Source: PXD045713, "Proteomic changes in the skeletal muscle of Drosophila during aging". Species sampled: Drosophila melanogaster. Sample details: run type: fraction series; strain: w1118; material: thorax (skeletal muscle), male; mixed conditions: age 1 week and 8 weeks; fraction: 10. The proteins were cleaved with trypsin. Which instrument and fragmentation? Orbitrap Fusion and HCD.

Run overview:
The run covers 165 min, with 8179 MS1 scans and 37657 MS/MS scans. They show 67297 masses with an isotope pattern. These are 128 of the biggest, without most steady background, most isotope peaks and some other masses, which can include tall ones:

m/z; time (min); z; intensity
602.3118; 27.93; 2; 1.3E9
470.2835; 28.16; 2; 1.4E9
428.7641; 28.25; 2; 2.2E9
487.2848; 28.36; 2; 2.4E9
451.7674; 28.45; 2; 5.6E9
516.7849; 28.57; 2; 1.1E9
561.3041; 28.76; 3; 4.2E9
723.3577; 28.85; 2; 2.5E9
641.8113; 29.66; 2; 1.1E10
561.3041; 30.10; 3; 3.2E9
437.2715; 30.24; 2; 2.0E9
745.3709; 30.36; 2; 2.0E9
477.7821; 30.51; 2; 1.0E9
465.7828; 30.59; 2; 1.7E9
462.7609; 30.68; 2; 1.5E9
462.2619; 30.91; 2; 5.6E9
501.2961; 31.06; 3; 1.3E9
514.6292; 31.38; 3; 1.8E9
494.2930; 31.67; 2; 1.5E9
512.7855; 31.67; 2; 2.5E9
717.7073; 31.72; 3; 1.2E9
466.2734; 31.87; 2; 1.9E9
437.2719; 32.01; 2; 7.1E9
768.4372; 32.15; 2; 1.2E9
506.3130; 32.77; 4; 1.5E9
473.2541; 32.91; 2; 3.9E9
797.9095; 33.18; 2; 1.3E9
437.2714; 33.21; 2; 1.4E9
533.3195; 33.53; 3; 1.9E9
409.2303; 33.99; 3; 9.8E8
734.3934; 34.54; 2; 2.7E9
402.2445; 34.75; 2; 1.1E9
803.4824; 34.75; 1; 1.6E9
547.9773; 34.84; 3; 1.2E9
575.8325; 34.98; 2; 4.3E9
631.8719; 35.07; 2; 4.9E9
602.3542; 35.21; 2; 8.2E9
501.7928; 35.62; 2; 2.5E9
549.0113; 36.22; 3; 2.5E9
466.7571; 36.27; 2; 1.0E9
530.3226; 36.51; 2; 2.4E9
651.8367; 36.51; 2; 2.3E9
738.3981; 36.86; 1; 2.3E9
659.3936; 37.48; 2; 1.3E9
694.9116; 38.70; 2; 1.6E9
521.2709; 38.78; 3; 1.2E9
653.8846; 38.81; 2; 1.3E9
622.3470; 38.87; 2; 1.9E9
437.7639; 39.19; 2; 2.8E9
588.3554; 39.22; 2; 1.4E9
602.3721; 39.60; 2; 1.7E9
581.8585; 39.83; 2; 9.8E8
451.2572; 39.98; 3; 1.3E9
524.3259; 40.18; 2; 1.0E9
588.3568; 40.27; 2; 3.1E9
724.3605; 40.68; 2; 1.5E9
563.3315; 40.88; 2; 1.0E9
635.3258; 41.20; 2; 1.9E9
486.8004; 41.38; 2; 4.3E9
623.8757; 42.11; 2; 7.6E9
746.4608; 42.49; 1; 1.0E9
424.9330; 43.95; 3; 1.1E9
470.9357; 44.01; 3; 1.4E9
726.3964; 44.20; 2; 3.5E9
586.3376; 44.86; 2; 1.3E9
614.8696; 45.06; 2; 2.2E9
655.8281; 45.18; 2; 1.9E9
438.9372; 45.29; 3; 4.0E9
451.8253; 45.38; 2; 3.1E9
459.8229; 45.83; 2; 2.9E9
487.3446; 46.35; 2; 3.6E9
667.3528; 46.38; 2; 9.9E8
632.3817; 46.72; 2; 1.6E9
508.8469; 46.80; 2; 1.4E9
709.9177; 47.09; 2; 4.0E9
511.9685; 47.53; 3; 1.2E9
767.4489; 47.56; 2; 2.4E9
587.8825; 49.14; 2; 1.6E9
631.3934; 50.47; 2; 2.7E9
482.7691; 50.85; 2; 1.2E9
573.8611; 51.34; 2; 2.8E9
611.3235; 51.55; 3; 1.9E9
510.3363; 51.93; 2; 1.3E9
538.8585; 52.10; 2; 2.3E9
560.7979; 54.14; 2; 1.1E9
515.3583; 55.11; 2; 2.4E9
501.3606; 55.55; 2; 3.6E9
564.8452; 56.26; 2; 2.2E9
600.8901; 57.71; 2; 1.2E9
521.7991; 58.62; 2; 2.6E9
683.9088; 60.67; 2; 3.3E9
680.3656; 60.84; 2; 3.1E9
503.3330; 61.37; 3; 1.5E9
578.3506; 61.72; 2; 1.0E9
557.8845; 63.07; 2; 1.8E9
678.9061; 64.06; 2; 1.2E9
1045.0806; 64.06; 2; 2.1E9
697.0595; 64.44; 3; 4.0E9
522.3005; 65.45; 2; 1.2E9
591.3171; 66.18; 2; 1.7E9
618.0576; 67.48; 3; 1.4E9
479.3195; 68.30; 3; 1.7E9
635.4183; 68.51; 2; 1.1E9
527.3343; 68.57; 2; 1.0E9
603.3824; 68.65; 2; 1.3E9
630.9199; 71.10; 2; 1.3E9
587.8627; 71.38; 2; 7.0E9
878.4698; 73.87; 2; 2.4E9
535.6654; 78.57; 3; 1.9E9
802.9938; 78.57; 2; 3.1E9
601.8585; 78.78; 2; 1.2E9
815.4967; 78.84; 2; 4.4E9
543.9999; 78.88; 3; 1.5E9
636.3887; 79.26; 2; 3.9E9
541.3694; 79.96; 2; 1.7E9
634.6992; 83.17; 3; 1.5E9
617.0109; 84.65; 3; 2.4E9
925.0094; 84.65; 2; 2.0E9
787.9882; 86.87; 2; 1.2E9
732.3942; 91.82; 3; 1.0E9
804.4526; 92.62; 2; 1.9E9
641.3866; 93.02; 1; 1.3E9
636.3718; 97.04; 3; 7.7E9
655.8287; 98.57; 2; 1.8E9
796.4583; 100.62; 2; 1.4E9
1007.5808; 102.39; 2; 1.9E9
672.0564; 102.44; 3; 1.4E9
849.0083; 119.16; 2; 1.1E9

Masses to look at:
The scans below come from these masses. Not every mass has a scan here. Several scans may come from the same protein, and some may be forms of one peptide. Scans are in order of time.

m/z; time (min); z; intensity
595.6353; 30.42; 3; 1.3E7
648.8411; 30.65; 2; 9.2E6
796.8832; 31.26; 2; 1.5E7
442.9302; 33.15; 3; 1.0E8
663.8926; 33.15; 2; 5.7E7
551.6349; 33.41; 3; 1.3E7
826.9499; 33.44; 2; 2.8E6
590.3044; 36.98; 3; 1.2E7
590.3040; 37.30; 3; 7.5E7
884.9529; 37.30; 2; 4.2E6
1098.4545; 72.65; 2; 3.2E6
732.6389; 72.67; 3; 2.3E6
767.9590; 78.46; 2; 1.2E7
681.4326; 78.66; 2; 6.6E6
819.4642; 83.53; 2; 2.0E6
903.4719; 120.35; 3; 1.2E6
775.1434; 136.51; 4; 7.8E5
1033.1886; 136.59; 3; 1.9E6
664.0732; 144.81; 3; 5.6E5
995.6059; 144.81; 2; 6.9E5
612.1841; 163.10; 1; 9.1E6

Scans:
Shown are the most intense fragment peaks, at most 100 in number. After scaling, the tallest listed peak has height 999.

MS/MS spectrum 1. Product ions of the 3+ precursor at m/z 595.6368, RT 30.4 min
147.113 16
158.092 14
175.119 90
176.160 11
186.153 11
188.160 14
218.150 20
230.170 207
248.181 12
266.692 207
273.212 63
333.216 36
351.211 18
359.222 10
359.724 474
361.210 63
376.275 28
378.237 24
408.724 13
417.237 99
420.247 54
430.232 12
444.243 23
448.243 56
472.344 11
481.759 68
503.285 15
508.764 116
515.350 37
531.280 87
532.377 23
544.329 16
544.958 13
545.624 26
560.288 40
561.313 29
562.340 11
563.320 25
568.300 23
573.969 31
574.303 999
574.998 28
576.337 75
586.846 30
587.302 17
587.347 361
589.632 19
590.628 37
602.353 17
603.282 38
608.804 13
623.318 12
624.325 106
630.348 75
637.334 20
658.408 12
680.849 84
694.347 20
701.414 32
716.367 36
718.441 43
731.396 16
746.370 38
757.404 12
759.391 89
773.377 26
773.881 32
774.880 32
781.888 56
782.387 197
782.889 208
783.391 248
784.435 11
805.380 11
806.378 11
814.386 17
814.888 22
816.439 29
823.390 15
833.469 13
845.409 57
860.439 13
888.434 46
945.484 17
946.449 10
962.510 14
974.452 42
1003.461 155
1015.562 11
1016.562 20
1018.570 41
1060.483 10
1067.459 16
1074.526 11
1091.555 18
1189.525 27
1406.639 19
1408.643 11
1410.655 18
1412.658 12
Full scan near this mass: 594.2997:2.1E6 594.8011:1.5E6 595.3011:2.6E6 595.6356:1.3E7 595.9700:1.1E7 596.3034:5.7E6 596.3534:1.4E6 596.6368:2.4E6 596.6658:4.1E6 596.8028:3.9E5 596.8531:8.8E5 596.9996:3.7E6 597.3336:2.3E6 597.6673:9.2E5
Assignments: 175.119 (y1 +R); 532.377 (y2 +K(tmt)); 266.692 (y2^2); 718.441 (y4 +GE); 359.724 (y4^2); 833.469 (y5 +D); 417.237 (y5^2); 962.510 (y6 +E); 481.759 (y6^2); 1091.555 (y7 +E); 361.210 (b1 +(tmt)-M); 448.243 (b2 +S); 694.347 (b4 +M(ox)V); 823.390 (b5 +E); 1067.459 (b7 +ED); 158.092 (y1-NH3); 515.350 (y2-NH3); 701.414 (y4-NH3); 351.211 (y4-NH3^2); 816.439 (y5-NH3); 408.724 (y5-NH3^2); 945.484 (y6-NH3); 1074.526 (y7-NH3); 587.302 (y8-NH3^2); 430.232 (b2-H2O); 531.280 (b3-CH4SO); 630.348 (b4-CH4SO); 759.391 (b5-CH4SO); 805.380 (b5-H2O); 888.434 (b6-CH4SO); 1003.461 (b7-CH4SO); 1060.483 (b8-CH4SO); 1189.525 (b9-CH4SO); 333.216 (a1); 420.247 (a2); 574.303 (p-CH4SO^3); 589.632 (p-H2O^3); 544.329 (GEK(tmt) internal); 230.170 (cleaved tag); 806.378 (b5-H2O M+1)
Hits:
#1 (tmt)-MSM(ox)VEEDGEK(tmt)R 99%

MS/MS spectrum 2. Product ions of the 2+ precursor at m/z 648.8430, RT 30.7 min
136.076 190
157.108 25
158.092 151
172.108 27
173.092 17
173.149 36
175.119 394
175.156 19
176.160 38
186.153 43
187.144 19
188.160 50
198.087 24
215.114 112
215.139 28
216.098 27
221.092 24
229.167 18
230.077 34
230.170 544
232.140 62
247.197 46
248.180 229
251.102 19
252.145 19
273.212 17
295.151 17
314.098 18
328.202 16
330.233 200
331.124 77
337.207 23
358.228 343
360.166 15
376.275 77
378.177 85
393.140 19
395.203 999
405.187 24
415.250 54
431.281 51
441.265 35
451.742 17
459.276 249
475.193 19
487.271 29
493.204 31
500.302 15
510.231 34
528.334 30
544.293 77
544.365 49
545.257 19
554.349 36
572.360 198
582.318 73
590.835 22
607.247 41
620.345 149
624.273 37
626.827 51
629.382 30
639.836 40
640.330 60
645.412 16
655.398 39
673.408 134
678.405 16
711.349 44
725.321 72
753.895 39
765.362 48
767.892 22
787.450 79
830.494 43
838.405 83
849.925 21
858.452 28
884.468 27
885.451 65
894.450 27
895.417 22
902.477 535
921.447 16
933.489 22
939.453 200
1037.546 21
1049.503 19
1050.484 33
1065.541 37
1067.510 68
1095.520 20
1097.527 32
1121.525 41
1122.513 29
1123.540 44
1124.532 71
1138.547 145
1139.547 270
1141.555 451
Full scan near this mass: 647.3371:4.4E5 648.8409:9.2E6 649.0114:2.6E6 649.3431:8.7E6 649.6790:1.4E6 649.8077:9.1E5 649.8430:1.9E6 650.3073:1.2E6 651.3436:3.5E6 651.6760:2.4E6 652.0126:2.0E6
Assignments: 175.119 (y1 +R); 232.140 (y2 +G); 395.203 (y3 +Y); 510.231 (y4 +D); 624.273 (y5 +N); 725.321 (y6 +T); 838.405 (y7 +L); 939.453 (y8 +T); 358.228 (b1 +(tmt)-Q); 459.276 (b2 +T); 572.360 (b3 +L); 673.408 (b4 +T); 787.450 (b5 +N); 902.477 (b6 +D); 1065.541 (b7 +Y); 157.108 (y1-H2O); 158.092 (y1-NH3); 215.114 (y2-NH3); 378.177 (y3-NH3); 493.204 (y4-NH3); 607.247 (y5-NH3); 921.447 (y8-H2O); 441.265 (b2-H2O); 554.349 (b3-H2O); 655.398 (b4-H2O); 884.468 (b6-H2O); 885.451 (b6-NH3); 330.233 (a1); 431.281 (a2); 544.365 (a3); 645.412 (a4); 1037.546 (a7); 639.836 (p-H2O^2); 640.330 (p-NH3^2); 187.144 (TL-CO internal); 198.087 (TN-H2O internal); 215.139 (TL internal); 216.098 (TN internal); 221.092 (YG internal); 230.077 (ND internal); 331.124 (TND internal); 393.140 (NDY internal); 136.076 (imm Y); 230.170 (cleaved tag)
Hits:
#1 (tmt)-QTLTNDYGR 99%

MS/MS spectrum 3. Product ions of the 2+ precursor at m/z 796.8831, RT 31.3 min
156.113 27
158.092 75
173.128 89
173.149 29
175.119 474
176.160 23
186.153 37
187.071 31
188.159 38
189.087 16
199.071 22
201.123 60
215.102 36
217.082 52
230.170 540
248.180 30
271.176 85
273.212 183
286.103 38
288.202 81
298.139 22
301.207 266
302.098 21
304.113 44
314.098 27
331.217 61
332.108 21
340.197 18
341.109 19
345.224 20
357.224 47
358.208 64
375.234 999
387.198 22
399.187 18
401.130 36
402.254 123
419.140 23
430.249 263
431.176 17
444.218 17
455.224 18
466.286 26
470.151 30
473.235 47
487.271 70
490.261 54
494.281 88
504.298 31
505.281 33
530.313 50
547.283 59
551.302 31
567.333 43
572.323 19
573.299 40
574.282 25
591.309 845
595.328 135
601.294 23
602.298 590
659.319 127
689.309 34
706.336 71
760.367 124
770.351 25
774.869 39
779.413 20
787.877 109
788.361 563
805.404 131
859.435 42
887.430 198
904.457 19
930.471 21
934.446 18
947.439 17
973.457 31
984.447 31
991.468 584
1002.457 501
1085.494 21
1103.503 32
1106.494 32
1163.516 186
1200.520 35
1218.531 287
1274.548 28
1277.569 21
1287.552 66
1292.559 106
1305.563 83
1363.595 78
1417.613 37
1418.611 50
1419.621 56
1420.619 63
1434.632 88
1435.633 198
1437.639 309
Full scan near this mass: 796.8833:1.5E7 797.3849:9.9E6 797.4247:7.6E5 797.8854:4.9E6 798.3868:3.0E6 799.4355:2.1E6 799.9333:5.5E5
Assignments: 175.119 (y1 +R); 288.202 (y2 +I); 375.234 (y3 +S); 490.261 (y4 +D); 591.309 (y5 +T); 706.336 (y6 +D); 805.404 (y7 +V); 934.446 (y8 +E); 991.468 (y9 +G); 1106.494 (y10 +D); 1163.516 (y11 +G); 1292.559 (y12 +E); 301.207 (b1 +(tmt)-A); 430.249 (b2 +E); 487.271 (b3 +G); 602.298 (b4 +D); 659.319 (b5 +G); 788.361 (b6 +E); 887.430 (b7 +V); 1002.457 (b8 +D); 1103.503 (b9 +T); 1218.531 (b10 +D); 1305.563 (b11 +S); 158.092 (y1-NH3); 271.176 (y2-NH3); 357.224 (y3-H2O); 358.208 (y3-NH3); 473.235 (y4-NH3); 573.299 (y5-H2O); 574.282 (y5-NH3); 689.309 (y6-NH3); 973.457 (y9-H2O); 1274.548 (y12-H2O); 770.351 (b6-H2O); 984.447 (b8-H2O); 1085.494 (b9-H2O); 1200.520 (b10-H2O); 1287.552 (b11-H2O); 273.212 (a1); 402.254 (a2); 760.367 (a6); 859.435 (a7); 1277.569 (a11); 787.877 (p-H2O^2); 173.128 (SI-CO internal); 187.071 (EG internal); 189.087 (DT-CO internal); 199.071 (DT-H2O internal); 201.123 (SI internal); 215.102 (VD internal); 217.082 (DT internal); 286.103 (TDS-H2O internal); 302.098 (EGD internal); 304.113 (TDS internal); 314.098 (DTD-H2O internal); 332.108 (DTD internal); 419.140 (DTDS internal); 431.176 (VDTD internal); 230.170 (cleaved tag)
Hits:
#1 (tmt)-AEGDGEVDTDSIR 99%

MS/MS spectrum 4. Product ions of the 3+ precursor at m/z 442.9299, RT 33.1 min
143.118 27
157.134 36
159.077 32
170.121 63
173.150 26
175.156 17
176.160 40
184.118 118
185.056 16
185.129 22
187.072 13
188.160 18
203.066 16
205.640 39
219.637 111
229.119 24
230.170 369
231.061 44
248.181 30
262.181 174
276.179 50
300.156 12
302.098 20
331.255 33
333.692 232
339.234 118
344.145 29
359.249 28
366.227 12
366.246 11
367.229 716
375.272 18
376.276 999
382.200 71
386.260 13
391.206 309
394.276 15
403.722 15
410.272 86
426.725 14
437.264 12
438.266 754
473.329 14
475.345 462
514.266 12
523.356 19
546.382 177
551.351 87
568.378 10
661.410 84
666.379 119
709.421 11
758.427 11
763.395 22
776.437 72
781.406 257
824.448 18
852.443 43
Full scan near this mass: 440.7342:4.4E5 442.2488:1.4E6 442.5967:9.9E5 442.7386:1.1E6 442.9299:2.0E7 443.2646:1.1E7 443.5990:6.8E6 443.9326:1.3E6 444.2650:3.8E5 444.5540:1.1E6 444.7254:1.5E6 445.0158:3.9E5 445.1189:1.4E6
Assignments: 376.276 (y1 +K(tmt)); 475.345 (y2 +V); 546.382 (y3 +A); 661.410 (y4 +D); 776.437 (y5 +D); 367.229 (b1 +(tmt)-H); 184.118 (b1^2); 438.266 (b2 +A); 219.637 (b2^2); 551.351 (b3 +L); 276.179 (b3^2); 666.379 (b4 +D); 333.692 (b4^2); 781.406 (b5 +D); 391.206 (b5^2); 852.443 (b6 +A); 426.725 (b6^2); 359.249 (y1-NH3); 758.427 (y5-H2O); 763.395 (b5-H2O); 382.200 (b5-H2O^2); 339.234 (a1); 410.272 (a2); 523.356 (a3); 824.448 (a6); 157.134 (AL-CO internal); 159.077 (DA-CO internal); 185.129 (AL internal); 187.072 (DA internal); 203.066 (DD-CO internal); 229.119 (LD internal); 231.061 (DD internal); 300.156 (ALD internal); 302.098 (DDA internal); 344.145 (LDD internal); 230.170 (cleaved tag)
Hits:
#1 (tmt)-HALDDAVK(tmt) 99%

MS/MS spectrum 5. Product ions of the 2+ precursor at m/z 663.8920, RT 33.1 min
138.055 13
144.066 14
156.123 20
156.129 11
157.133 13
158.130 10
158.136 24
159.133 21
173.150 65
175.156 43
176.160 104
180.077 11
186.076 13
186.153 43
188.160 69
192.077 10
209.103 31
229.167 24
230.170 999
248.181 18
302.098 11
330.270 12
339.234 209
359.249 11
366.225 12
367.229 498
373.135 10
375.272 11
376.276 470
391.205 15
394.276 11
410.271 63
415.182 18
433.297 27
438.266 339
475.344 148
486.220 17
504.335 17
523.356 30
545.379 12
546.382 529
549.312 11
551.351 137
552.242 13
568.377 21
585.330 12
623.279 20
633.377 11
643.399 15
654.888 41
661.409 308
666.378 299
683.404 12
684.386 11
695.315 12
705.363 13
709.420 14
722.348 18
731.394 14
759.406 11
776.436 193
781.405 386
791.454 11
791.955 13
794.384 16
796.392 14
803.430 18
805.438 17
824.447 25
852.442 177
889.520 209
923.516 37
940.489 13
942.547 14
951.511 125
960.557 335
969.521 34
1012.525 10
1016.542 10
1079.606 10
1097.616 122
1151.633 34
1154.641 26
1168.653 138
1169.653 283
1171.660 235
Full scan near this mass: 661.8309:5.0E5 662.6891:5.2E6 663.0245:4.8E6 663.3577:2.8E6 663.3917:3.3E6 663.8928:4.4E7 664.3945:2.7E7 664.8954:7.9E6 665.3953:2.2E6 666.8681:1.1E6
The same neutral mass as scan 4, at another charge and at about the same time. The peaks in common include that scan's b5, b5^2, b6, y1, y2, y3, y4 and y5.
Assignments: 376.276 (y1 +K(tmt)); 475.344 (y2 +V); 546.382 (y3 +A); 661.409 (y4 +D); 776.436 (y5 +D); 889.520 (y6 +L); 960.557 (y7 +A); 367.229 (b1 +(tmt)-H); 438.266 (b2 +A); 551.351 (b3 +L); 666.378 (b4 +D); 781.405 (b5 +D); 391.205 (b5^2); 852.442 (b6 +A); 951.511 (b7 +V); 359.249 (y1-NH3); 643.399 (y4-H2O); 759.406 (y5-NH3); 942.547 (y7-H2O); 339.234 (a1); 410.271 (a2); 523.356 (a3); 824.447 (a6); 923.516 (a7); 654.888 (p-H2O^2); 302.098 (DDA internal); 415.182 (ALDD internal); 230.170 (cleaved tag)
Hits:
#1 (tmt)-HALDDAVK(tmt) 99%

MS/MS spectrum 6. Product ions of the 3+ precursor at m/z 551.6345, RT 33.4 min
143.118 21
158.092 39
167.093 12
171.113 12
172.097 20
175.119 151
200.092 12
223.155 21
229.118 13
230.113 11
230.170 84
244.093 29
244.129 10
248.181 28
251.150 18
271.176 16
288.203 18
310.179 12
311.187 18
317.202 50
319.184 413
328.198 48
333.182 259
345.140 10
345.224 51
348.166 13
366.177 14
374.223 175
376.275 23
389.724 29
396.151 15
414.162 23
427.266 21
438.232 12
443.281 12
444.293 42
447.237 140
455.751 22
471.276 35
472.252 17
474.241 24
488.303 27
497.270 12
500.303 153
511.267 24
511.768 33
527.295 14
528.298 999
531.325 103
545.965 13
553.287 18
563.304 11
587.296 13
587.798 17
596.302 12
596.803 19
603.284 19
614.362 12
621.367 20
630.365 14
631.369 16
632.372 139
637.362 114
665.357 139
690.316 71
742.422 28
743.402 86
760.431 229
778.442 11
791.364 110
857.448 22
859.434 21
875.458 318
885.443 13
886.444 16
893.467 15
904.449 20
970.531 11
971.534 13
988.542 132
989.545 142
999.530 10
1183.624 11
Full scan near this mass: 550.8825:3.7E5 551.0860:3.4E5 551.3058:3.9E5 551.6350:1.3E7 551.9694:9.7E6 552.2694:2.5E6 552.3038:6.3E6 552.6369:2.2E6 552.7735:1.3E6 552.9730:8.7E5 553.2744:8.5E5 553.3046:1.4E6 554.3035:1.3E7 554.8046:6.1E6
Assignments: 175.119 (y1 +R); 288.203 (y2 +I); 345.224 (y3 +G); 444.293 (y4 +V); 531.325 (y5 +S); 632.372 (y6 +T); 760.431 (y7 +Q); 875.458 (y8 +D); 438.232 (y8^2); 988.542 (y9 +L); 563.304 (y10^2 +H); 317.202 (b1 +(tmt)-S); 374.223 (b2 +G); 471.276 (b3 +P); 528.298 (b4 +G); 665.357 (b5 +H); 333.182 (b5^2); 778.442 (b6 +L); 389.724 (b6^2); 893.467 (b7 +D); 447.237 (b7^2); 511.267 (b8^2 +Q); 158.092 (y1-NH3); 271.176 (y2-NH3); 328.198 (y3-NH3); 427.266 (y4-NH3); 614.362 (y6-H2O); 742.422 (y7-H2O); 743.402 (y7-NH3); 857.448 (y8-H2O); 970.531 (y9-H2O); 596.302 (b10-H2O^2); 443.281 (a3); 500.303 (a4); 637.362 (a5); 545.965 (p-NH3^3); 143.118 (GI-CO internal); 171.113 (GI internal); 223.155 (HL-CO internal); 229.118 (LD internal); 230.113 (QT internal); 244.093 (DQ internal); 244.129 (SVG internal); 251.150 (HL internal); 345.140 (DQT internal); 366.177 (HLD internal); 230.170 (cleaved tag); 971.534 (y9-H2O M+1); 989.545 (y9 M+1)
Hits:
#1 (tmt)-SGPGHLDQTSVGIR 99%

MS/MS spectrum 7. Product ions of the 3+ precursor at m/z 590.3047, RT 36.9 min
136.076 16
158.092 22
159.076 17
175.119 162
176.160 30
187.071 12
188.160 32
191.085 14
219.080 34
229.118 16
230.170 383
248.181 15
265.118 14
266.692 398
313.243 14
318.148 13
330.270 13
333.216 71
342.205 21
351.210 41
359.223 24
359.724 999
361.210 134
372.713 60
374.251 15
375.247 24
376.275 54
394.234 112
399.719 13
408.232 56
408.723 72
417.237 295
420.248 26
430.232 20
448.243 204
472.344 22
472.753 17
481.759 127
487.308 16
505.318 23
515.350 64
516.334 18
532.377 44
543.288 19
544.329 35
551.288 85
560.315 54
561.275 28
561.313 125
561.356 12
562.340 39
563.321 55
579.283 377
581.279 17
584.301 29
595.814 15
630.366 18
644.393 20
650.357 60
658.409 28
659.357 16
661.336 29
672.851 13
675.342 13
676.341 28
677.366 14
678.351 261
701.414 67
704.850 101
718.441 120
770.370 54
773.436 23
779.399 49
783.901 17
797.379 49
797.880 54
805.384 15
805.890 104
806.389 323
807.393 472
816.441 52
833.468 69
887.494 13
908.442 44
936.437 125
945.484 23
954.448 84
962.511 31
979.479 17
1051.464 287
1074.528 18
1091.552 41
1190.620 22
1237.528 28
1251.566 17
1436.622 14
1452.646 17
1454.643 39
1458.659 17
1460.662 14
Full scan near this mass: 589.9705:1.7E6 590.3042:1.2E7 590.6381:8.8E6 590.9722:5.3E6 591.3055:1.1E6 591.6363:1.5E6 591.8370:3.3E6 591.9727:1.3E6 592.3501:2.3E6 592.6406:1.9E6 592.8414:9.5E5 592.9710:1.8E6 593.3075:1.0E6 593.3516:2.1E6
Compared with scan 1, this peptide measures about 16.00 Da lighter. Recurring here: that scan's y2^2, y4, y4^2, y5, y5^2, y6, y6^2 and y7. Moved by the same mass: that scan's b4 to 678.351, b5 to 807.393, b7 to 1051.464.
Assignments: 175.119 (y1 +R); 532.377 (y2 +K(tmt)); 266.692 (y2^2); 718.441 (y4 +GE); 359.724 (y4^2); 833.468 (y5 +D); 417.237 (y5^2); 962.511 (y6 +E); 481.759 (y6^2); 1091.552 (y7 +E); 1190.620 (y8 +V); 595.814 (y8^2); 661.336 (y9^2 +M); 704.850 (y10^2 +S); 361.210 (b1 +(tmt)-M); 448.243 (b2 +S); 579.283 (b3 +M); 678.351 (b4 +V); 807.393 (b5 +E); 936.437 (b6 +E); 1051.464 (b7 +D); 1237.528 (b9 +GE); 158.092 (y1-NH3); 515.350 (y2-NH3); 644.393 (y3-NH3); 701.414 (y4-NH3); 351.210 (y4-NH3^2); 816.441 (y5-NH3); 408.232 (y5-H2O^2); 408.723 (y5-NH3^2); 945.484 (y6-NH3); 472.753 (y6-H2O^2); 1074.528 (y7-NH3); 430.232 (b2-H2O); 561.275 (b3-H2O); 333.216 (a1); 420.248 (a2); 551.288 (a3); 650.357 (a4); 779.399 (a5); 908.442 (a6); 584.301 (p-H2O^3); 159.076 (GE-CO internal); 187.071 (GE internal); 191.085 (SM-CO internal); 219.080 (SM internal); 229.118 (VE internal); 318.148 (SMV internal); 487.308 (EK(tmt) internal); 544.329 (GEK(tmt) internal); 659.357 (DGEK(tmt) internal); 230.170 (cleaved tag)
Hits:
#1 (tmt)-MSMVEEDGEK(tmt)R 99%

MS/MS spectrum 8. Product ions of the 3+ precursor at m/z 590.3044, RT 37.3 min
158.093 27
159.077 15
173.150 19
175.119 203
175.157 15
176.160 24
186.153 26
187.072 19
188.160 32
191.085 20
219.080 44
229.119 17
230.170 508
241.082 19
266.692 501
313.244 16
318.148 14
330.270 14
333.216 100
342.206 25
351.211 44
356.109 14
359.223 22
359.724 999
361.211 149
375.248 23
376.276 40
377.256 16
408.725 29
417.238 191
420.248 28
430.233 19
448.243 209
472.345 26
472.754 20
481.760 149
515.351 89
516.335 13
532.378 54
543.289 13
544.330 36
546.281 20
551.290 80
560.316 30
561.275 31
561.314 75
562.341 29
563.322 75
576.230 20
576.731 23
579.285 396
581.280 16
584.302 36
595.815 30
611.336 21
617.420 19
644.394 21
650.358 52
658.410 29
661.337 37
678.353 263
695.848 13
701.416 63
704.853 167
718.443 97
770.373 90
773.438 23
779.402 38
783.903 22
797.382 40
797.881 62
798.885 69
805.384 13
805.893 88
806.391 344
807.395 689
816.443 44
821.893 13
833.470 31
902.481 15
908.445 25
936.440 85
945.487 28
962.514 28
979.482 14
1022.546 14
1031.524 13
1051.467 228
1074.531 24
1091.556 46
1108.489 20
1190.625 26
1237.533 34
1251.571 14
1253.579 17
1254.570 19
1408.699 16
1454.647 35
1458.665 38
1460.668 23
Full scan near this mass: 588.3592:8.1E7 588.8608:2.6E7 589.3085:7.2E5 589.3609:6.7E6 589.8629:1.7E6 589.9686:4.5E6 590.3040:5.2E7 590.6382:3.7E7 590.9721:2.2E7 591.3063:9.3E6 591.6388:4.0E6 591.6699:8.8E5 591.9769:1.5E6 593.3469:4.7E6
The same precursor as scan 7 and at about the same time. Shared peaks include that scan's y5^2, y6, y6^2, y7, y8, y8^2, y9^2 and y10^2.
Assignments: 175.119 (y1 +R); 532.378 (y2 +K(tmt)); 266.692 (y2^2); 718.443 (y4 +GE); 359.724 (y4^2); 833.470 (y5 +D); 417.238 (y5^2); 962.514 (y6 +E); 481.760 (y6^2); 1091.556 (y7 +E); 546.281 (y7^2); 1190.625 (y8 +V); 595.815 (y8^2); 661.337 (y9^2 +M); 1408.699 (y10 +S); 704.853 (y10^2); 361.211 (b1 +(tmt)-M); 448.243 (b2 +S); 579.285 (b3 +M); 678.353 (b4 +V); 807.395 (b5 +E); 936.440 (b6 +E); 1051.467 (b7 +D); 1108.489 (b8 +G); 1237.533 (b9 +E); 158.093 (y1-NH3); 515.351 (y2-NH3); 644.394 (y3-NH3); 701.416 (y4-NH3); 351.211 (y4-NH3^2); 816.443 (y5-NH3); 408.725 (y5-NH3^2); 945.487 (y6-NH3); 472.754 (y6-H2O^2); 1074.531 (y7-NH3); 695.848 (y10-H2O^2); 430.233 (b2-H2O); 561.275 (b3-H2O); 333.216 (a1); 420.248 (a2); 551.290 (a3); 650.358 (a4); 779.402 (a5); 908.445 (a6); 584.302 (p-H2O^3); 159.077 (GE-CO internal); 187.072 (GE internal); 191.085 (SM-CO internal); 219.080 (SM internal); 229.119 (VE internal); 318.148 (SMV internal); 544.330 (GEK(tmt) internal); 230.170 (cleaved tag)
Hits:
#1 (tmt)-MSMVEEDGEK(tmt)R 99%

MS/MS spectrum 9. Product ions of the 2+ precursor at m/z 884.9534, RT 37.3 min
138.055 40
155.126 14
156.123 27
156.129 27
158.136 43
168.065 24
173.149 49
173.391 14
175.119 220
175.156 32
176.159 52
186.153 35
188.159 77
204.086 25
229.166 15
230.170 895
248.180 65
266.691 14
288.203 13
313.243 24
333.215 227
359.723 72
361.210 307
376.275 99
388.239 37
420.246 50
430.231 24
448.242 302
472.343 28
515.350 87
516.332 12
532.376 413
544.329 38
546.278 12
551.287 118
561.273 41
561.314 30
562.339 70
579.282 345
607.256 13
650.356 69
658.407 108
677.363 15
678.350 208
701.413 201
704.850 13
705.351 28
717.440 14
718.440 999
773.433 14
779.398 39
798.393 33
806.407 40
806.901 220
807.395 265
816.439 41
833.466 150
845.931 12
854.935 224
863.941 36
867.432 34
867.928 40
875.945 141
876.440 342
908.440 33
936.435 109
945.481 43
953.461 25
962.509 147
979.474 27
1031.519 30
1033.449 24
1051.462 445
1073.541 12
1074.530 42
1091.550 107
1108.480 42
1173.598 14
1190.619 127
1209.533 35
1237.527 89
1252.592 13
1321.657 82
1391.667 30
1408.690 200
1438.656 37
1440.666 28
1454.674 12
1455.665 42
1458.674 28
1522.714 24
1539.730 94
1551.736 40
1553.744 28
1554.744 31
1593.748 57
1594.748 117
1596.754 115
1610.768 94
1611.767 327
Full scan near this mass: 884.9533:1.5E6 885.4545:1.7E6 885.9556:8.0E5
Same neutral mass as scan 7, at another charge and at about the same time. The peaks in common include scan 7's y1, y2, y4, y5, y6, y7, y8 and y10^2.
Assignments: 175.119 (y1 +R); 532.376 (y2 +K(tmt)); 718.440 (y4 +GE); 833.466 (y5 +D); 962.509 (y6 +E); 1091.550 (y7 +E); 546.278 (y7^2); 1190.619 (y8 +V); 1321.657 (y9 +M); 1408.690 (y10 +S); 704.850 (y10^2); 361.210 (b1 +(tmt)-M); 448.242 (b2 +S); 579.282 (b3 +M); 678.350 (b4 +V); 807.395 (b5 +E); 936.435 (b6 +E); 1051.462 (b7 +D); 1108.480 (b8 +G); 1237.527 (b9 +E); 515.350 (y2-NH3); 701.413 (y4-NH3); 816.439 (y5-NH3); 945.481 (y6-NH3); 1073.541 (y7-H2O); 1074.530 (y7-NH3); 1173.598 (y8-NH3); 1391.667 (y10-NH3); 430.231 (b2-H2O); 561.273 (b3-H2O); 1033.449 (b7-H2O); 333.215 (a1); 420.246 (a2); 551.287 (a3); 650.356 (a4); 779.398 (a5); 908.440 (a6); 1209.533 (a9); 875.945 (p-H2O^2); 876.440 (p-NH3^2); 544.329 (GEK(tmt) internal); 230.170 (cleaved tag)
Hits:
#1 (tmt)-MSMVEEDGEK(tmt)R 99%

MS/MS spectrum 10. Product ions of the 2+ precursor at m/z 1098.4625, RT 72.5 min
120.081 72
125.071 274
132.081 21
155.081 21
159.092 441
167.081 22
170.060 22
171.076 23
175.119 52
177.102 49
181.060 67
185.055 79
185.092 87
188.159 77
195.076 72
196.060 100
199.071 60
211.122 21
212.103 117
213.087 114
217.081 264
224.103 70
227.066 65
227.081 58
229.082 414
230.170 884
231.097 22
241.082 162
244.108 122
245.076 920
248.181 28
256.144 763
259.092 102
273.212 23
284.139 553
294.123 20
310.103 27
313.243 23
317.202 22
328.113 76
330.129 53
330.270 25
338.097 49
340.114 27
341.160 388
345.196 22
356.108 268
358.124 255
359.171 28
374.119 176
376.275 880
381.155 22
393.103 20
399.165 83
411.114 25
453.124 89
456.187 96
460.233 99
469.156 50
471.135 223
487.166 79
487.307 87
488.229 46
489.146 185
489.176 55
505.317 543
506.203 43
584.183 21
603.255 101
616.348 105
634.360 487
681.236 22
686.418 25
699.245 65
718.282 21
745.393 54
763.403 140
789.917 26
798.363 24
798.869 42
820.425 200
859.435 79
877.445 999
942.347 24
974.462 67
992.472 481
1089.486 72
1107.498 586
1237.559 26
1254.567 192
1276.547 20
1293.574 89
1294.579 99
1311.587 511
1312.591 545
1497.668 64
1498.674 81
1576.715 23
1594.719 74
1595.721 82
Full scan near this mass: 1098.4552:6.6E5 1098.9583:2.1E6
Assignments: 376.275 (y1 +K(tmt)); 505.317 (y2 +E); 634.360 (y3 +E); 763.403 (y4 +E); 820.425 (y5 +G); 877.445 (y6 +G); 992.472 (y7 +D); 1107.498 (y8 +D); 1254.567 (y9 +F); 1311.587 (y10 +G); 1497.668 (y11 +W); 1594.719 (y12 +P); 229.082 (b2 +(ac)-AD); 358.124 (b3 +E); 487.166 (b4 +E); 699.245 (b6 +DP); 942.347 (b8 +WG); 487.307 (y2-H2O); 616.348 (y3-H2O); 745.393 (y4-H2O); 859.435 (y6-H2O); 974.462 (y7-H2O); 1089.486 (y8-H2O); 1293.574 (y10-H2O); 1576.715 (y12-H2O); 340.114 (b3-H2O); 469.156 (b4-H2O); 584.183 (b5-H2O); 681.236 (b6-H2O); 330.129 (a3); 185.092 (DP-CO internal); 213.087 (DP internal); 217.081 (DE-CO internal); 227.066 (DE-H2O internal); 231.097 (EE-CO internal); 241.082 (EE-H2O internal); 244.108 (WG internal); 245.076 (DE internal); 256.144 (PW-CO internal); 259.092 (EE internal); 284.139 (PW internal); 341.160 (PWG internal); 356.108 (DEE-H2O internal); 374.119 (DEE internal); 399.165 (DPW internal); 456.187 (DPWG internal); 488.229 (PWGF internal); 489.146 (DEED internal); 506.203 (WGFD internal); 603.255 (PWGFD internal); 718.282 (PWGFDD internal); 120.081 (imm F); 159.092 (imm W); 230.170 (cleaved tag); 1294.579 (y10-H2O M+1); 1312.591 (y10 M+1); 1498.674 (y11 M+1); 1595.721 (y12 M+1)
Hits:
#1 (ac)-ADEEDPWGFDDGGEEEK(tmt) 99%

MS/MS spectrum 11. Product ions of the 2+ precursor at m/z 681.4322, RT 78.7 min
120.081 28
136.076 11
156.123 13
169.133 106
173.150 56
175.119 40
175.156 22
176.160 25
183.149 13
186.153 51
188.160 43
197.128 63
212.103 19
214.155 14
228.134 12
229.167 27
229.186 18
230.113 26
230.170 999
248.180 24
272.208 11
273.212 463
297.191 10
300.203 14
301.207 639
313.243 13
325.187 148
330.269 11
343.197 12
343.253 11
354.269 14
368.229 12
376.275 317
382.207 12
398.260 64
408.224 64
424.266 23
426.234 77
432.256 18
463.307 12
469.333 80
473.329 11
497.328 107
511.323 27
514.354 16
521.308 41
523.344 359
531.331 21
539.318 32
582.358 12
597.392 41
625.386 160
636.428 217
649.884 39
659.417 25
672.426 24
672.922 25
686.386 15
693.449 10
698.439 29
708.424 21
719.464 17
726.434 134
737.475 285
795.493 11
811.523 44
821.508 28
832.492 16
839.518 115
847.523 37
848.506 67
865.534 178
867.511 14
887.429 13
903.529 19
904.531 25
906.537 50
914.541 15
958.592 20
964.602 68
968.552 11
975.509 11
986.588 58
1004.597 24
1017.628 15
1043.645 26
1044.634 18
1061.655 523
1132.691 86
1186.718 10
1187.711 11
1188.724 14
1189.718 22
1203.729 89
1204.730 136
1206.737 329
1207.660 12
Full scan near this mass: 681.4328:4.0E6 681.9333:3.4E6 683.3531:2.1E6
Assignments: 376.275 (y1 +K(tmt)); 523.344 (y2 +F); 636.428 (y3 +L); 737.475 (y4 +T); 865.534 (y5 +Q); 964.602 (y6 +V); 1061.655 (y7 +P); 531.331 (y7^2); 301.207 (b1 +(tmt)-A); 398.260 (b2 +P); 497.328 (b3 +V); 625.386 (b4 +Q); 726.434 (b5 +T); 839.518 (b6 +L); 986.588 (b7 +F); 719.464 (y4-H2O); 847.523 (y5-H2O); 848.506 (y5-NH3); 424.266 (y5-H2O^2); 1043.645 (y7-H2O); 1044.634 (y7-NH3); 708.424 (b5-H2O); 821.508 (b6-H2O); 273.212 (a1); 469.333 (a3); 597.392 (a4); 698.439 (a5); 811.523 (a6); 958.592 (a7); 672.426 (p-H2O^2); 672.922 (p-NH3^2); 169.133 (PV-CO internal); 197.128 (PV internal); 212.103 (QT-H2O internal); 228.134 (VQ internal); 230.113 (QT internal); 325.187 (PVQ internal); 343.197 (QTL internal); 426.234 (PVQT internal); 539.318 (PVQTL internal); 686.386 (PVQTLF internal); 120.081 (imm F); 230.170 (cleaved tag)
Hits:
#1 (tmt)-APVQTLFK(tmt) 99%

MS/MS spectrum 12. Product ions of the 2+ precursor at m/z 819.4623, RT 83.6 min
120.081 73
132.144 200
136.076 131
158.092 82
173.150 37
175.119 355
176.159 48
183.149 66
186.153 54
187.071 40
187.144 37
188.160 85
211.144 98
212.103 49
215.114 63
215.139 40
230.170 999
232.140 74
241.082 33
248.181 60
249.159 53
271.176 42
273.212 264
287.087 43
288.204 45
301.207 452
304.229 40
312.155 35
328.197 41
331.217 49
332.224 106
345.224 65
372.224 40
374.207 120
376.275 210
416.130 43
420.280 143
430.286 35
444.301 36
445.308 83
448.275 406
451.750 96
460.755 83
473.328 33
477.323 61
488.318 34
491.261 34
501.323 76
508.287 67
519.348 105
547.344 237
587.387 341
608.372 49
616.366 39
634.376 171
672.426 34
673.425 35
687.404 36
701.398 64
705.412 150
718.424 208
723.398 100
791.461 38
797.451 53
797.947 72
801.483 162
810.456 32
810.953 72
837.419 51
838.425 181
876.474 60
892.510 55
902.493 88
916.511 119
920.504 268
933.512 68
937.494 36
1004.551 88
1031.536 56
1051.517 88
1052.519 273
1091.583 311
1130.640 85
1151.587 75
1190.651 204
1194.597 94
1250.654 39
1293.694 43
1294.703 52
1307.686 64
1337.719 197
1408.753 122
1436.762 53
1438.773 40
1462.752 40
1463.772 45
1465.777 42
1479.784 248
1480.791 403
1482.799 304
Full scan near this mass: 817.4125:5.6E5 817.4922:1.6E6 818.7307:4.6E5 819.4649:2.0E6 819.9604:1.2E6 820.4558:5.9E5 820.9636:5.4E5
Assignments: 175.119 (y1 +R); 232.140 (y2 +G); 345.224 (y3 +I); 508.287 (y4 +Y); 718.424 (y6 +PL); 933.512 (y8 +NT); 1004.551 (y9 +A); 1091.583 (y10 +S); 1190.651 (y11 +V); 1337.719 (y12 +F); 301.207 (b1 +(tmt)-A); 448.275 (b2 +F); 547.344 (b3 +V); 634.376 (b4 +S); 705.412 (b5 +A); 920.504 (b7 +NT); 1130.640 (b9 +PL); 1293.694 (b10 +Y); 158.092 (y1-NH3); 215.114 (y2-NH3); 328.197 (y3-NH3); 491.261 (y4-NH3); 701.398 (y6-NH3); 616.366 (b4-H2O); 687.404 (b5-H2O); 902.493 (b7-H2O); 273.212 (a1); 420.280 (a2); 519.348 (a3); 892.510 (a7); 810.456 (p-H2O^2); 810.953 (p-NH3^2); 183.149 (PL-CO internal); 211.144 (PL internal); 374.207 (PLY internal); 120.081 (imm F); 136.076 (imm Y); 230.170 (cleaved tag); 1294.703 (b10 M+1)
Hits:
#1 (tmt)-AFVSANTPLYIGR 99%

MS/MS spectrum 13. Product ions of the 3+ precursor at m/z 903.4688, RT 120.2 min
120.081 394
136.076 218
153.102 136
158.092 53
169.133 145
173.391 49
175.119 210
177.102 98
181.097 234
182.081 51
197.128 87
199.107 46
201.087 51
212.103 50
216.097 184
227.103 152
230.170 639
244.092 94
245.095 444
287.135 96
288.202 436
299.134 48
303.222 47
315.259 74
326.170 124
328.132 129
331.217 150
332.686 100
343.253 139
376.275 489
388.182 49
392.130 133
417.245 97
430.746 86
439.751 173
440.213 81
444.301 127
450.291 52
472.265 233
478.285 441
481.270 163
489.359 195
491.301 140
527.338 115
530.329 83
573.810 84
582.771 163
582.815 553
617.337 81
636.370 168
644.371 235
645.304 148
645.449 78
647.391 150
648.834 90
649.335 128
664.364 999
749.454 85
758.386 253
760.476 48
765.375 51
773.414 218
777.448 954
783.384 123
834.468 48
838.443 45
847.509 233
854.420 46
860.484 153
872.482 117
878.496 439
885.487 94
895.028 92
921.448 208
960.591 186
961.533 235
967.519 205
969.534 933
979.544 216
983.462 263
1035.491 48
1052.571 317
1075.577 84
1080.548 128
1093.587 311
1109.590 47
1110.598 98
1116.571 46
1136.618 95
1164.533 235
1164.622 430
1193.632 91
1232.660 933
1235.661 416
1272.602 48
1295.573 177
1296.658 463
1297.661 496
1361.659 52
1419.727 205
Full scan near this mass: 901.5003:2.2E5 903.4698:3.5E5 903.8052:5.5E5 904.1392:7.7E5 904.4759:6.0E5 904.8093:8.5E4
Assignments: 175.119 (y1 +R); 288.202 (y2 +I); 417.245 (y3 +E); 530.329 (y4 +I); 644.371 (y5 +N); 773.414 (y6 +E); 872.482 (y7 +V); 969.534 (y8 +P); 1116.571 (y9 +M(ox)); 331.217 (b1 +(tmt)-T); 478.285 (b2 +F); 664.364 (b3 +W); 777.448 (b4 +L); 878.496 (b5 +T); 979.544 (b6 +T); 1093.587 (b7 +N); 1164.622 (b8 +A); 1235.661 (b9 +A); 158.092 (y1-NH3); 1052.571 (y9-CH4SO); 1296.658 (y11-CH4SO); 860.484 (b5-H2O); 961.533 (b6-H2O); 1075.577 (b7-H2O); 303.222 (a1); 450.291 (a2); 636.370 (a3); 749.454 (a4); 287.135 (TNA internal); 326.170 (PVE internal); 388.182 (TTNA internal); 392.130 (PM(ox)M(ox) internal); 440.213 (PVEN internal); 120.081 (imm F); 230.170 (cleaved tag); 1297.661 (y11-CH4SO M+1)
Hits:
#1 (tmt)-TFWLTTNAAIPM(ox)M(ox)PVENIEIR 99%

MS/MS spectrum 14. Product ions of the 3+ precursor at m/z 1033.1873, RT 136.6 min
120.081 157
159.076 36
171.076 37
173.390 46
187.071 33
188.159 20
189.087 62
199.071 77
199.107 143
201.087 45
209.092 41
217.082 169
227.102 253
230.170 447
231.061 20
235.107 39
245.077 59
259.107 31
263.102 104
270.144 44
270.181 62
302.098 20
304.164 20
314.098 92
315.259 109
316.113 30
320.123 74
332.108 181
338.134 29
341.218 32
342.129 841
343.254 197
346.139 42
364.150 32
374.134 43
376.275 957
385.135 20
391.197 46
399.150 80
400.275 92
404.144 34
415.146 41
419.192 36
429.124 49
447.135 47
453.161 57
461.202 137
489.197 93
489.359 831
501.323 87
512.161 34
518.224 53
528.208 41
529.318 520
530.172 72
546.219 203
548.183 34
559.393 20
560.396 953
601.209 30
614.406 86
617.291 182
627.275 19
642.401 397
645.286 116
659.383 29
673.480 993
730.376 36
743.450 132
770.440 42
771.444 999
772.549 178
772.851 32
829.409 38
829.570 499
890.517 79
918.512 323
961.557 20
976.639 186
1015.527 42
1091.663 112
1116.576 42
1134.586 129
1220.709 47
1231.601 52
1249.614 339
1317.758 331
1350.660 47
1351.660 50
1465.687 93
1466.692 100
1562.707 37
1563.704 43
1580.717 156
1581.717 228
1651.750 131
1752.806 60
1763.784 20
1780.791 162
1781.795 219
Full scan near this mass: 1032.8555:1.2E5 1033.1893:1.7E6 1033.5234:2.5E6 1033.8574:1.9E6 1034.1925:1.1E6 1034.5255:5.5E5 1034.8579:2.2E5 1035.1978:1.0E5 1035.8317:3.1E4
Assignments: 376.275 (y1 +K(tmt)); 489.359 (y2 +L); 560.396 (y3 +A); 673.480 (y4 +L); 772.549 (y5 +V); 829.570 (y6 +G); 976.639 (y7 +F); 1091.663 (y8 +D); 1220.709 (y9 +E); 1317.758 (y10 +P); 659.383 (y10^2); 343.254 (b1 +(tmt)-L); 400.275 (b2 +G); 529.318 (b3 +E); 642.401 (b4 +L); 771.444 (b5 +E); 918.512 (b6 +F); 1134.586 (b8 +DT); 1249.614 (b9 +D); 1350.660 (b10 +T); 1465.687 (b11 +D); 1580.717 (b12 +D); 1651.750 (b13 +A); 1780.791 (b14 +E); 1015.527 (b7-H2O); 1116.576 (b8-H2O); 1231.601 (b9-H2O); 1562.707 (b12-H2O); 315.259 (a1); 501.323 (a3); 614.406 (a4); 743.450 (a5); 890.517 (a6); 1752.806 (a14); 159.076 (GE-CO internal); 187.071 (GE internal); 189.087 (DT-CO internal); 199.071 (DT-H2O internal); 199.107 (EP-CO internal); 201.087 (AE internal); 209.092 (EP-H2O internal); 217.082 (DT internal); 227.102 (EP internal); 231.061 (DD internal); 235.107 (FD-CO internal); 245.077 (ED internal); 263.102 (FD internal); 270.181 (GVL internal); 302.098 (DDA internal); 304.164 (FGV internal); 314.098 (DTD-H2O internal); 316.113 (DAE internal); 320.123 (DFG internal); 332.108 (DTD internal); 341.218 (GVLA internal); 342.129 (PED internal); 346.139 (FDT-H2O internal); 364.150 (FDT internal); 419.192 (DFGV internal); 447.135 (DTDD internal); 489.197 (PEDF internal); 546.219 (PEDFG internal); 645.286 (PEDFGV internal); 120.081 (imm F); 230.170 (cleaved tag); 1351.660 (b10 M+1); 1466.692 (b11 M+1); 1563.704 (b12-H2O M+1); 1581.717 (b12 M+1); 1781.795 (b14 M+1)
Hits:
#1 (tmt)-LGELEFDTDTDDAEPEDFGVLALK(tmt) 99%

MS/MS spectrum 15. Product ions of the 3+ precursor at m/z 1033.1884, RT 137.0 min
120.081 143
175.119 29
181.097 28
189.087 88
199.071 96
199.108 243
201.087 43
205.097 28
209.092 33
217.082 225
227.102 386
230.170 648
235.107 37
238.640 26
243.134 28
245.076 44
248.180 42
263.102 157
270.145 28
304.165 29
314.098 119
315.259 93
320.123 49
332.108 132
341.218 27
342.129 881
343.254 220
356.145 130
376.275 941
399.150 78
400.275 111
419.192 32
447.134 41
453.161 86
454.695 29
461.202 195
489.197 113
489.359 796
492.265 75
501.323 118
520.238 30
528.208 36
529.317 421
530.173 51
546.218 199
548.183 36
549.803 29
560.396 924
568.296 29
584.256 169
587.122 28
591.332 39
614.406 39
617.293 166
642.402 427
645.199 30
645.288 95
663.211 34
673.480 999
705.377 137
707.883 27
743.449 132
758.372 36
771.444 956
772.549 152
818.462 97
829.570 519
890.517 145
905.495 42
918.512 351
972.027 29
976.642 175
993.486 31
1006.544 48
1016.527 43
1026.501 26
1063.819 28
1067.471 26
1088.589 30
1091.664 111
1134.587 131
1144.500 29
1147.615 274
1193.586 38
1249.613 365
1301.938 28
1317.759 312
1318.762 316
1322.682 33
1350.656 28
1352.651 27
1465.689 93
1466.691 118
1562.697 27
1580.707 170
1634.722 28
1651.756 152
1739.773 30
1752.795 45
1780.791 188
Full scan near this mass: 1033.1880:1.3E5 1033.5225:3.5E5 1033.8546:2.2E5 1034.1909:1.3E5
The same precursor as scan 14 and at about the same time. Shared peaks include that scan's y2, y3, y4, y5, y6, y7, y8 and y10.
Assignments: 376.275 (y1 +K(tmt)); 489.359 (y2 +L); 560.396 (y3 +A); 673.480 (y4 +L); 772.549 (y5 +V); 829.570 (y6 +G); 976.642 (y7 +F); 1091.664 (y8 +D); 1317.759 (y10 +PE); 343.254 (b1 +(tmt)-L); 400.275 (b2 +G); 529.317 (b3 +E); 642.402 (b4 +L); 771.444 (b5 +E); 918.512 (b6 +F); 1134.587 (b8 +DT); 1249.613 (b9 +D); 1350.656 (b10 +T); 1465.689 (b11 +D); 1580.707 (b12 +D); 1651.756 (b13 +A); 1780.791 (b14 +E); 1562.697 (b12-H2O); 315.259 (a1); 501.323 (a3); 614.406 (a4); 743.449 (a5); 890.517 (a6); 1752.795 (a14); 189.087 (DT-CO internal); 199.071 (DT-H2O internal); 199.108 (EP-CO internal); 201.087 (AE internal); 205.097 (FG internal); 209.092 (EP-H2O internal); 217.082 (DT internal); 227.102 (EP internal); 235.107 (FD-CO internal); 243.134 (EL internal); 245.076 (ED internal); 263.102 (FD internal); 304.165 (FGV internal); 314.098 (DTD-H2O internal); 320.123 (DFG internal); 332.108 (DTD internal); 341.218 (GVLA internal); 342.129 (PED internal); 356.145 (EPE internal); 419.192 (DFGV internal); 447.134 (DTDD internal); 489.197 (PEDF internal); 546.218 (PEDFG internal); 645.288 (PEDFGV internal); 120.081 (imm F); 230.170 (cleaved tag); 1318.762 (y10 M+1); 1466.691 (b11 M+1)
Hits:
#1 (tmt)-LGELEFDTDTDDAEPEDFGVLALK(tmt) 99%

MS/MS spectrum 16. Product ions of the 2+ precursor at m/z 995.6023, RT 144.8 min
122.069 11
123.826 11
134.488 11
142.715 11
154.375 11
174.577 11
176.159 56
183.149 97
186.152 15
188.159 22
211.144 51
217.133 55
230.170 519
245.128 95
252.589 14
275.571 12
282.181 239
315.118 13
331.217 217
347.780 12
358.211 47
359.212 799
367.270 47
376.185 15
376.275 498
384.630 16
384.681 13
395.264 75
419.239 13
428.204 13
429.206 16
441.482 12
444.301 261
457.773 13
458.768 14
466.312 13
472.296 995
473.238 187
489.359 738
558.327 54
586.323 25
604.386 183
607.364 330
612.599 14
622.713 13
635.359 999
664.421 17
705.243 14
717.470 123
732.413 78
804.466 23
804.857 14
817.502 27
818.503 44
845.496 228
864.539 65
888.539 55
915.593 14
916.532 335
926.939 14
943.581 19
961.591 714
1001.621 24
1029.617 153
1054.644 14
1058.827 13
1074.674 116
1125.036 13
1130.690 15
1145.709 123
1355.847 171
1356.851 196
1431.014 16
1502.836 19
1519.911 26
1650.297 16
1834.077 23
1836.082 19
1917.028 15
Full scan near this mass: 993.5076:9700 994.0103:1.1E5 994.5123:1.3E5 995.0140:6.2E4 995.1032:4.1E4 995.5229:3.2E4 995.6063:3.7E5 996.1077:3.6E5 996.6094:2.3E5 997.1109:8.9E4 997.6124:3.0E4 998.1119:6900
Assignments: 376.275 (y1 +K(tmt)); 489.359 (y2 +I); 604.386 (y3 +D); 717.470 (y4 +L); 864.539 (y5 +F); 961.591 (y6 +P); 1074.674 (y7 +L); 1145.709 (y8 +A); 1355.847 (y10 +PI); 359.212 (b1 +(tmt)-E); 472.296 (b2 +L); 635.359 (b3 +Y); 732.413 (b4 +P); 845.496 (b5 +I); 916.532 (b6 +A); 1029.617 (b7 +L); 943.581 (y6-H2O); 331.217 (a1); 444.301 (a2); 607.364 (a3); 817.502 (a5); 888.539 (a6); 1001.621 (a7); 183.149 (PI-CO internal); 211.144 (PI internal); 217.133 (PF-CO internal); 245.128 (PF internal); 282.181 (PIA internal); 358.211 (LPF internal); 376.185 (FLD internal); 395.264 (PIAL internal); 473.238 (PFLD internal); 586.323 (PFLDI internal); 230.170 (cleaved tag); 1356.851 (y10 M+1)
Hits:
#1 (tmt)-ELYPIALPFLDIK(tmt) 99%

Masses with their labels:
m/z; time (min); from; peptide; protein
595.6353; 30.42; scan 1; (tmt)-MSM(ox)VEEDGEK(tmt)R; Glyp
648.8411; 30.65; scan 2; (tmt)-QTLTNDYGR; LBR
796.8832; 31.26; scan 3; (tmt)-AEGDGEVDTDSIR; LBR
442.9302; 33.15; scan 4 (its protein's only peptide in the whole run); (tmt)-HALDDAVK(tmt); Spase25 (rests on one peptide)
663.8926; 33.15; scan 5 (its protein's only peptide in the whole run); (tmt)-HALDDAVK(tmt); Spase25 (rests on one peptide)
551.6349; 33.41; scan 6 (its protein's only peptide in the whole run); (tmt)-SGPGHLDQTSVGIR; Hil (rests on one peptide)
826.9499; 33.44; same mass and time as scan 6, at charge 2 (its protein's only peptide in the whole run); (tmt)-SGPGHLDQTSVGIR; Hil (rests on one peptide)
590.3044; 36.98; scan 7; (tmt)-MSMVEEDGEK(tmt)R; Glyp
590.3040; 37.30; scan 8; (tmt)-MSMVEEDGEK(tmt)R; Glyp
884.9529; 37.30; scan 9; (tmt)-MSMVEEDGEK(tmt)R; Glyp
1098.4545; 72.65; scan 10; (ac)-ADEEDPWGFDDGGEEEK(tmt); fln
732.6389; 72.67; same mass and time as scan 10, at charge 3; (ac)-ADEEDPWGFDDGGEEEK(tmt); fln
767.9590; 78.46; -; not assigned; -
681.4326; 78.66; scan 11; (tmt)-APVQTLFK(tmt); Hml
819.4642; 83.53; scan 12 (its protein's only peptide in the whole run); (tmt)-AFVSANTPLYIGR; wbl (rests on one peptide)
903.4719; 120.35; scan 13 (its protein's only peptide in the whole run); (tmt)-TFWLTTNAAIPM(ox)M(ox)PVENIEIR; Col4a1 (rests on one peptide)
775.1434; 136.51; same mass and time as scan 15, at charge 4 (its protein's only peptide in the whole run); (tmt)-LGELEFDTDTDDAEPEDFGVLALK(tmt); IP21814p (B3DNL2) (rests on one peptide)
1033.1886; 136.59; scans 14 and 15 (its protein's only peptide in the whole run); (tmt)-LGELEFDTDTDDAEPEDFGVLALK(tmt); IP21814p (B3DNL2) (rests on one peptide)
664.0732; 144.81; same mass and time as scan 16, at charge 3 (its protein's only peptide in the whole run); (tmt)-ELYPIALPFLDIK(tmt); Ide (rests on one peptide)
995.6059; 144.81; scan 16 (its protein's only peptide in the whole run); (tmt)-ELYPIALPFLDIK(tmt); Ide (rests on one peptide)
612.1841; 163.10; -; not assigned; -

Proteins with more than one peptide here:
- Scans 2 and 3: 2 peptides of Lamin-B receptor (LBR, Q8MLV1). These scans cover residues 201-213 and 458-466 of its 741 residues.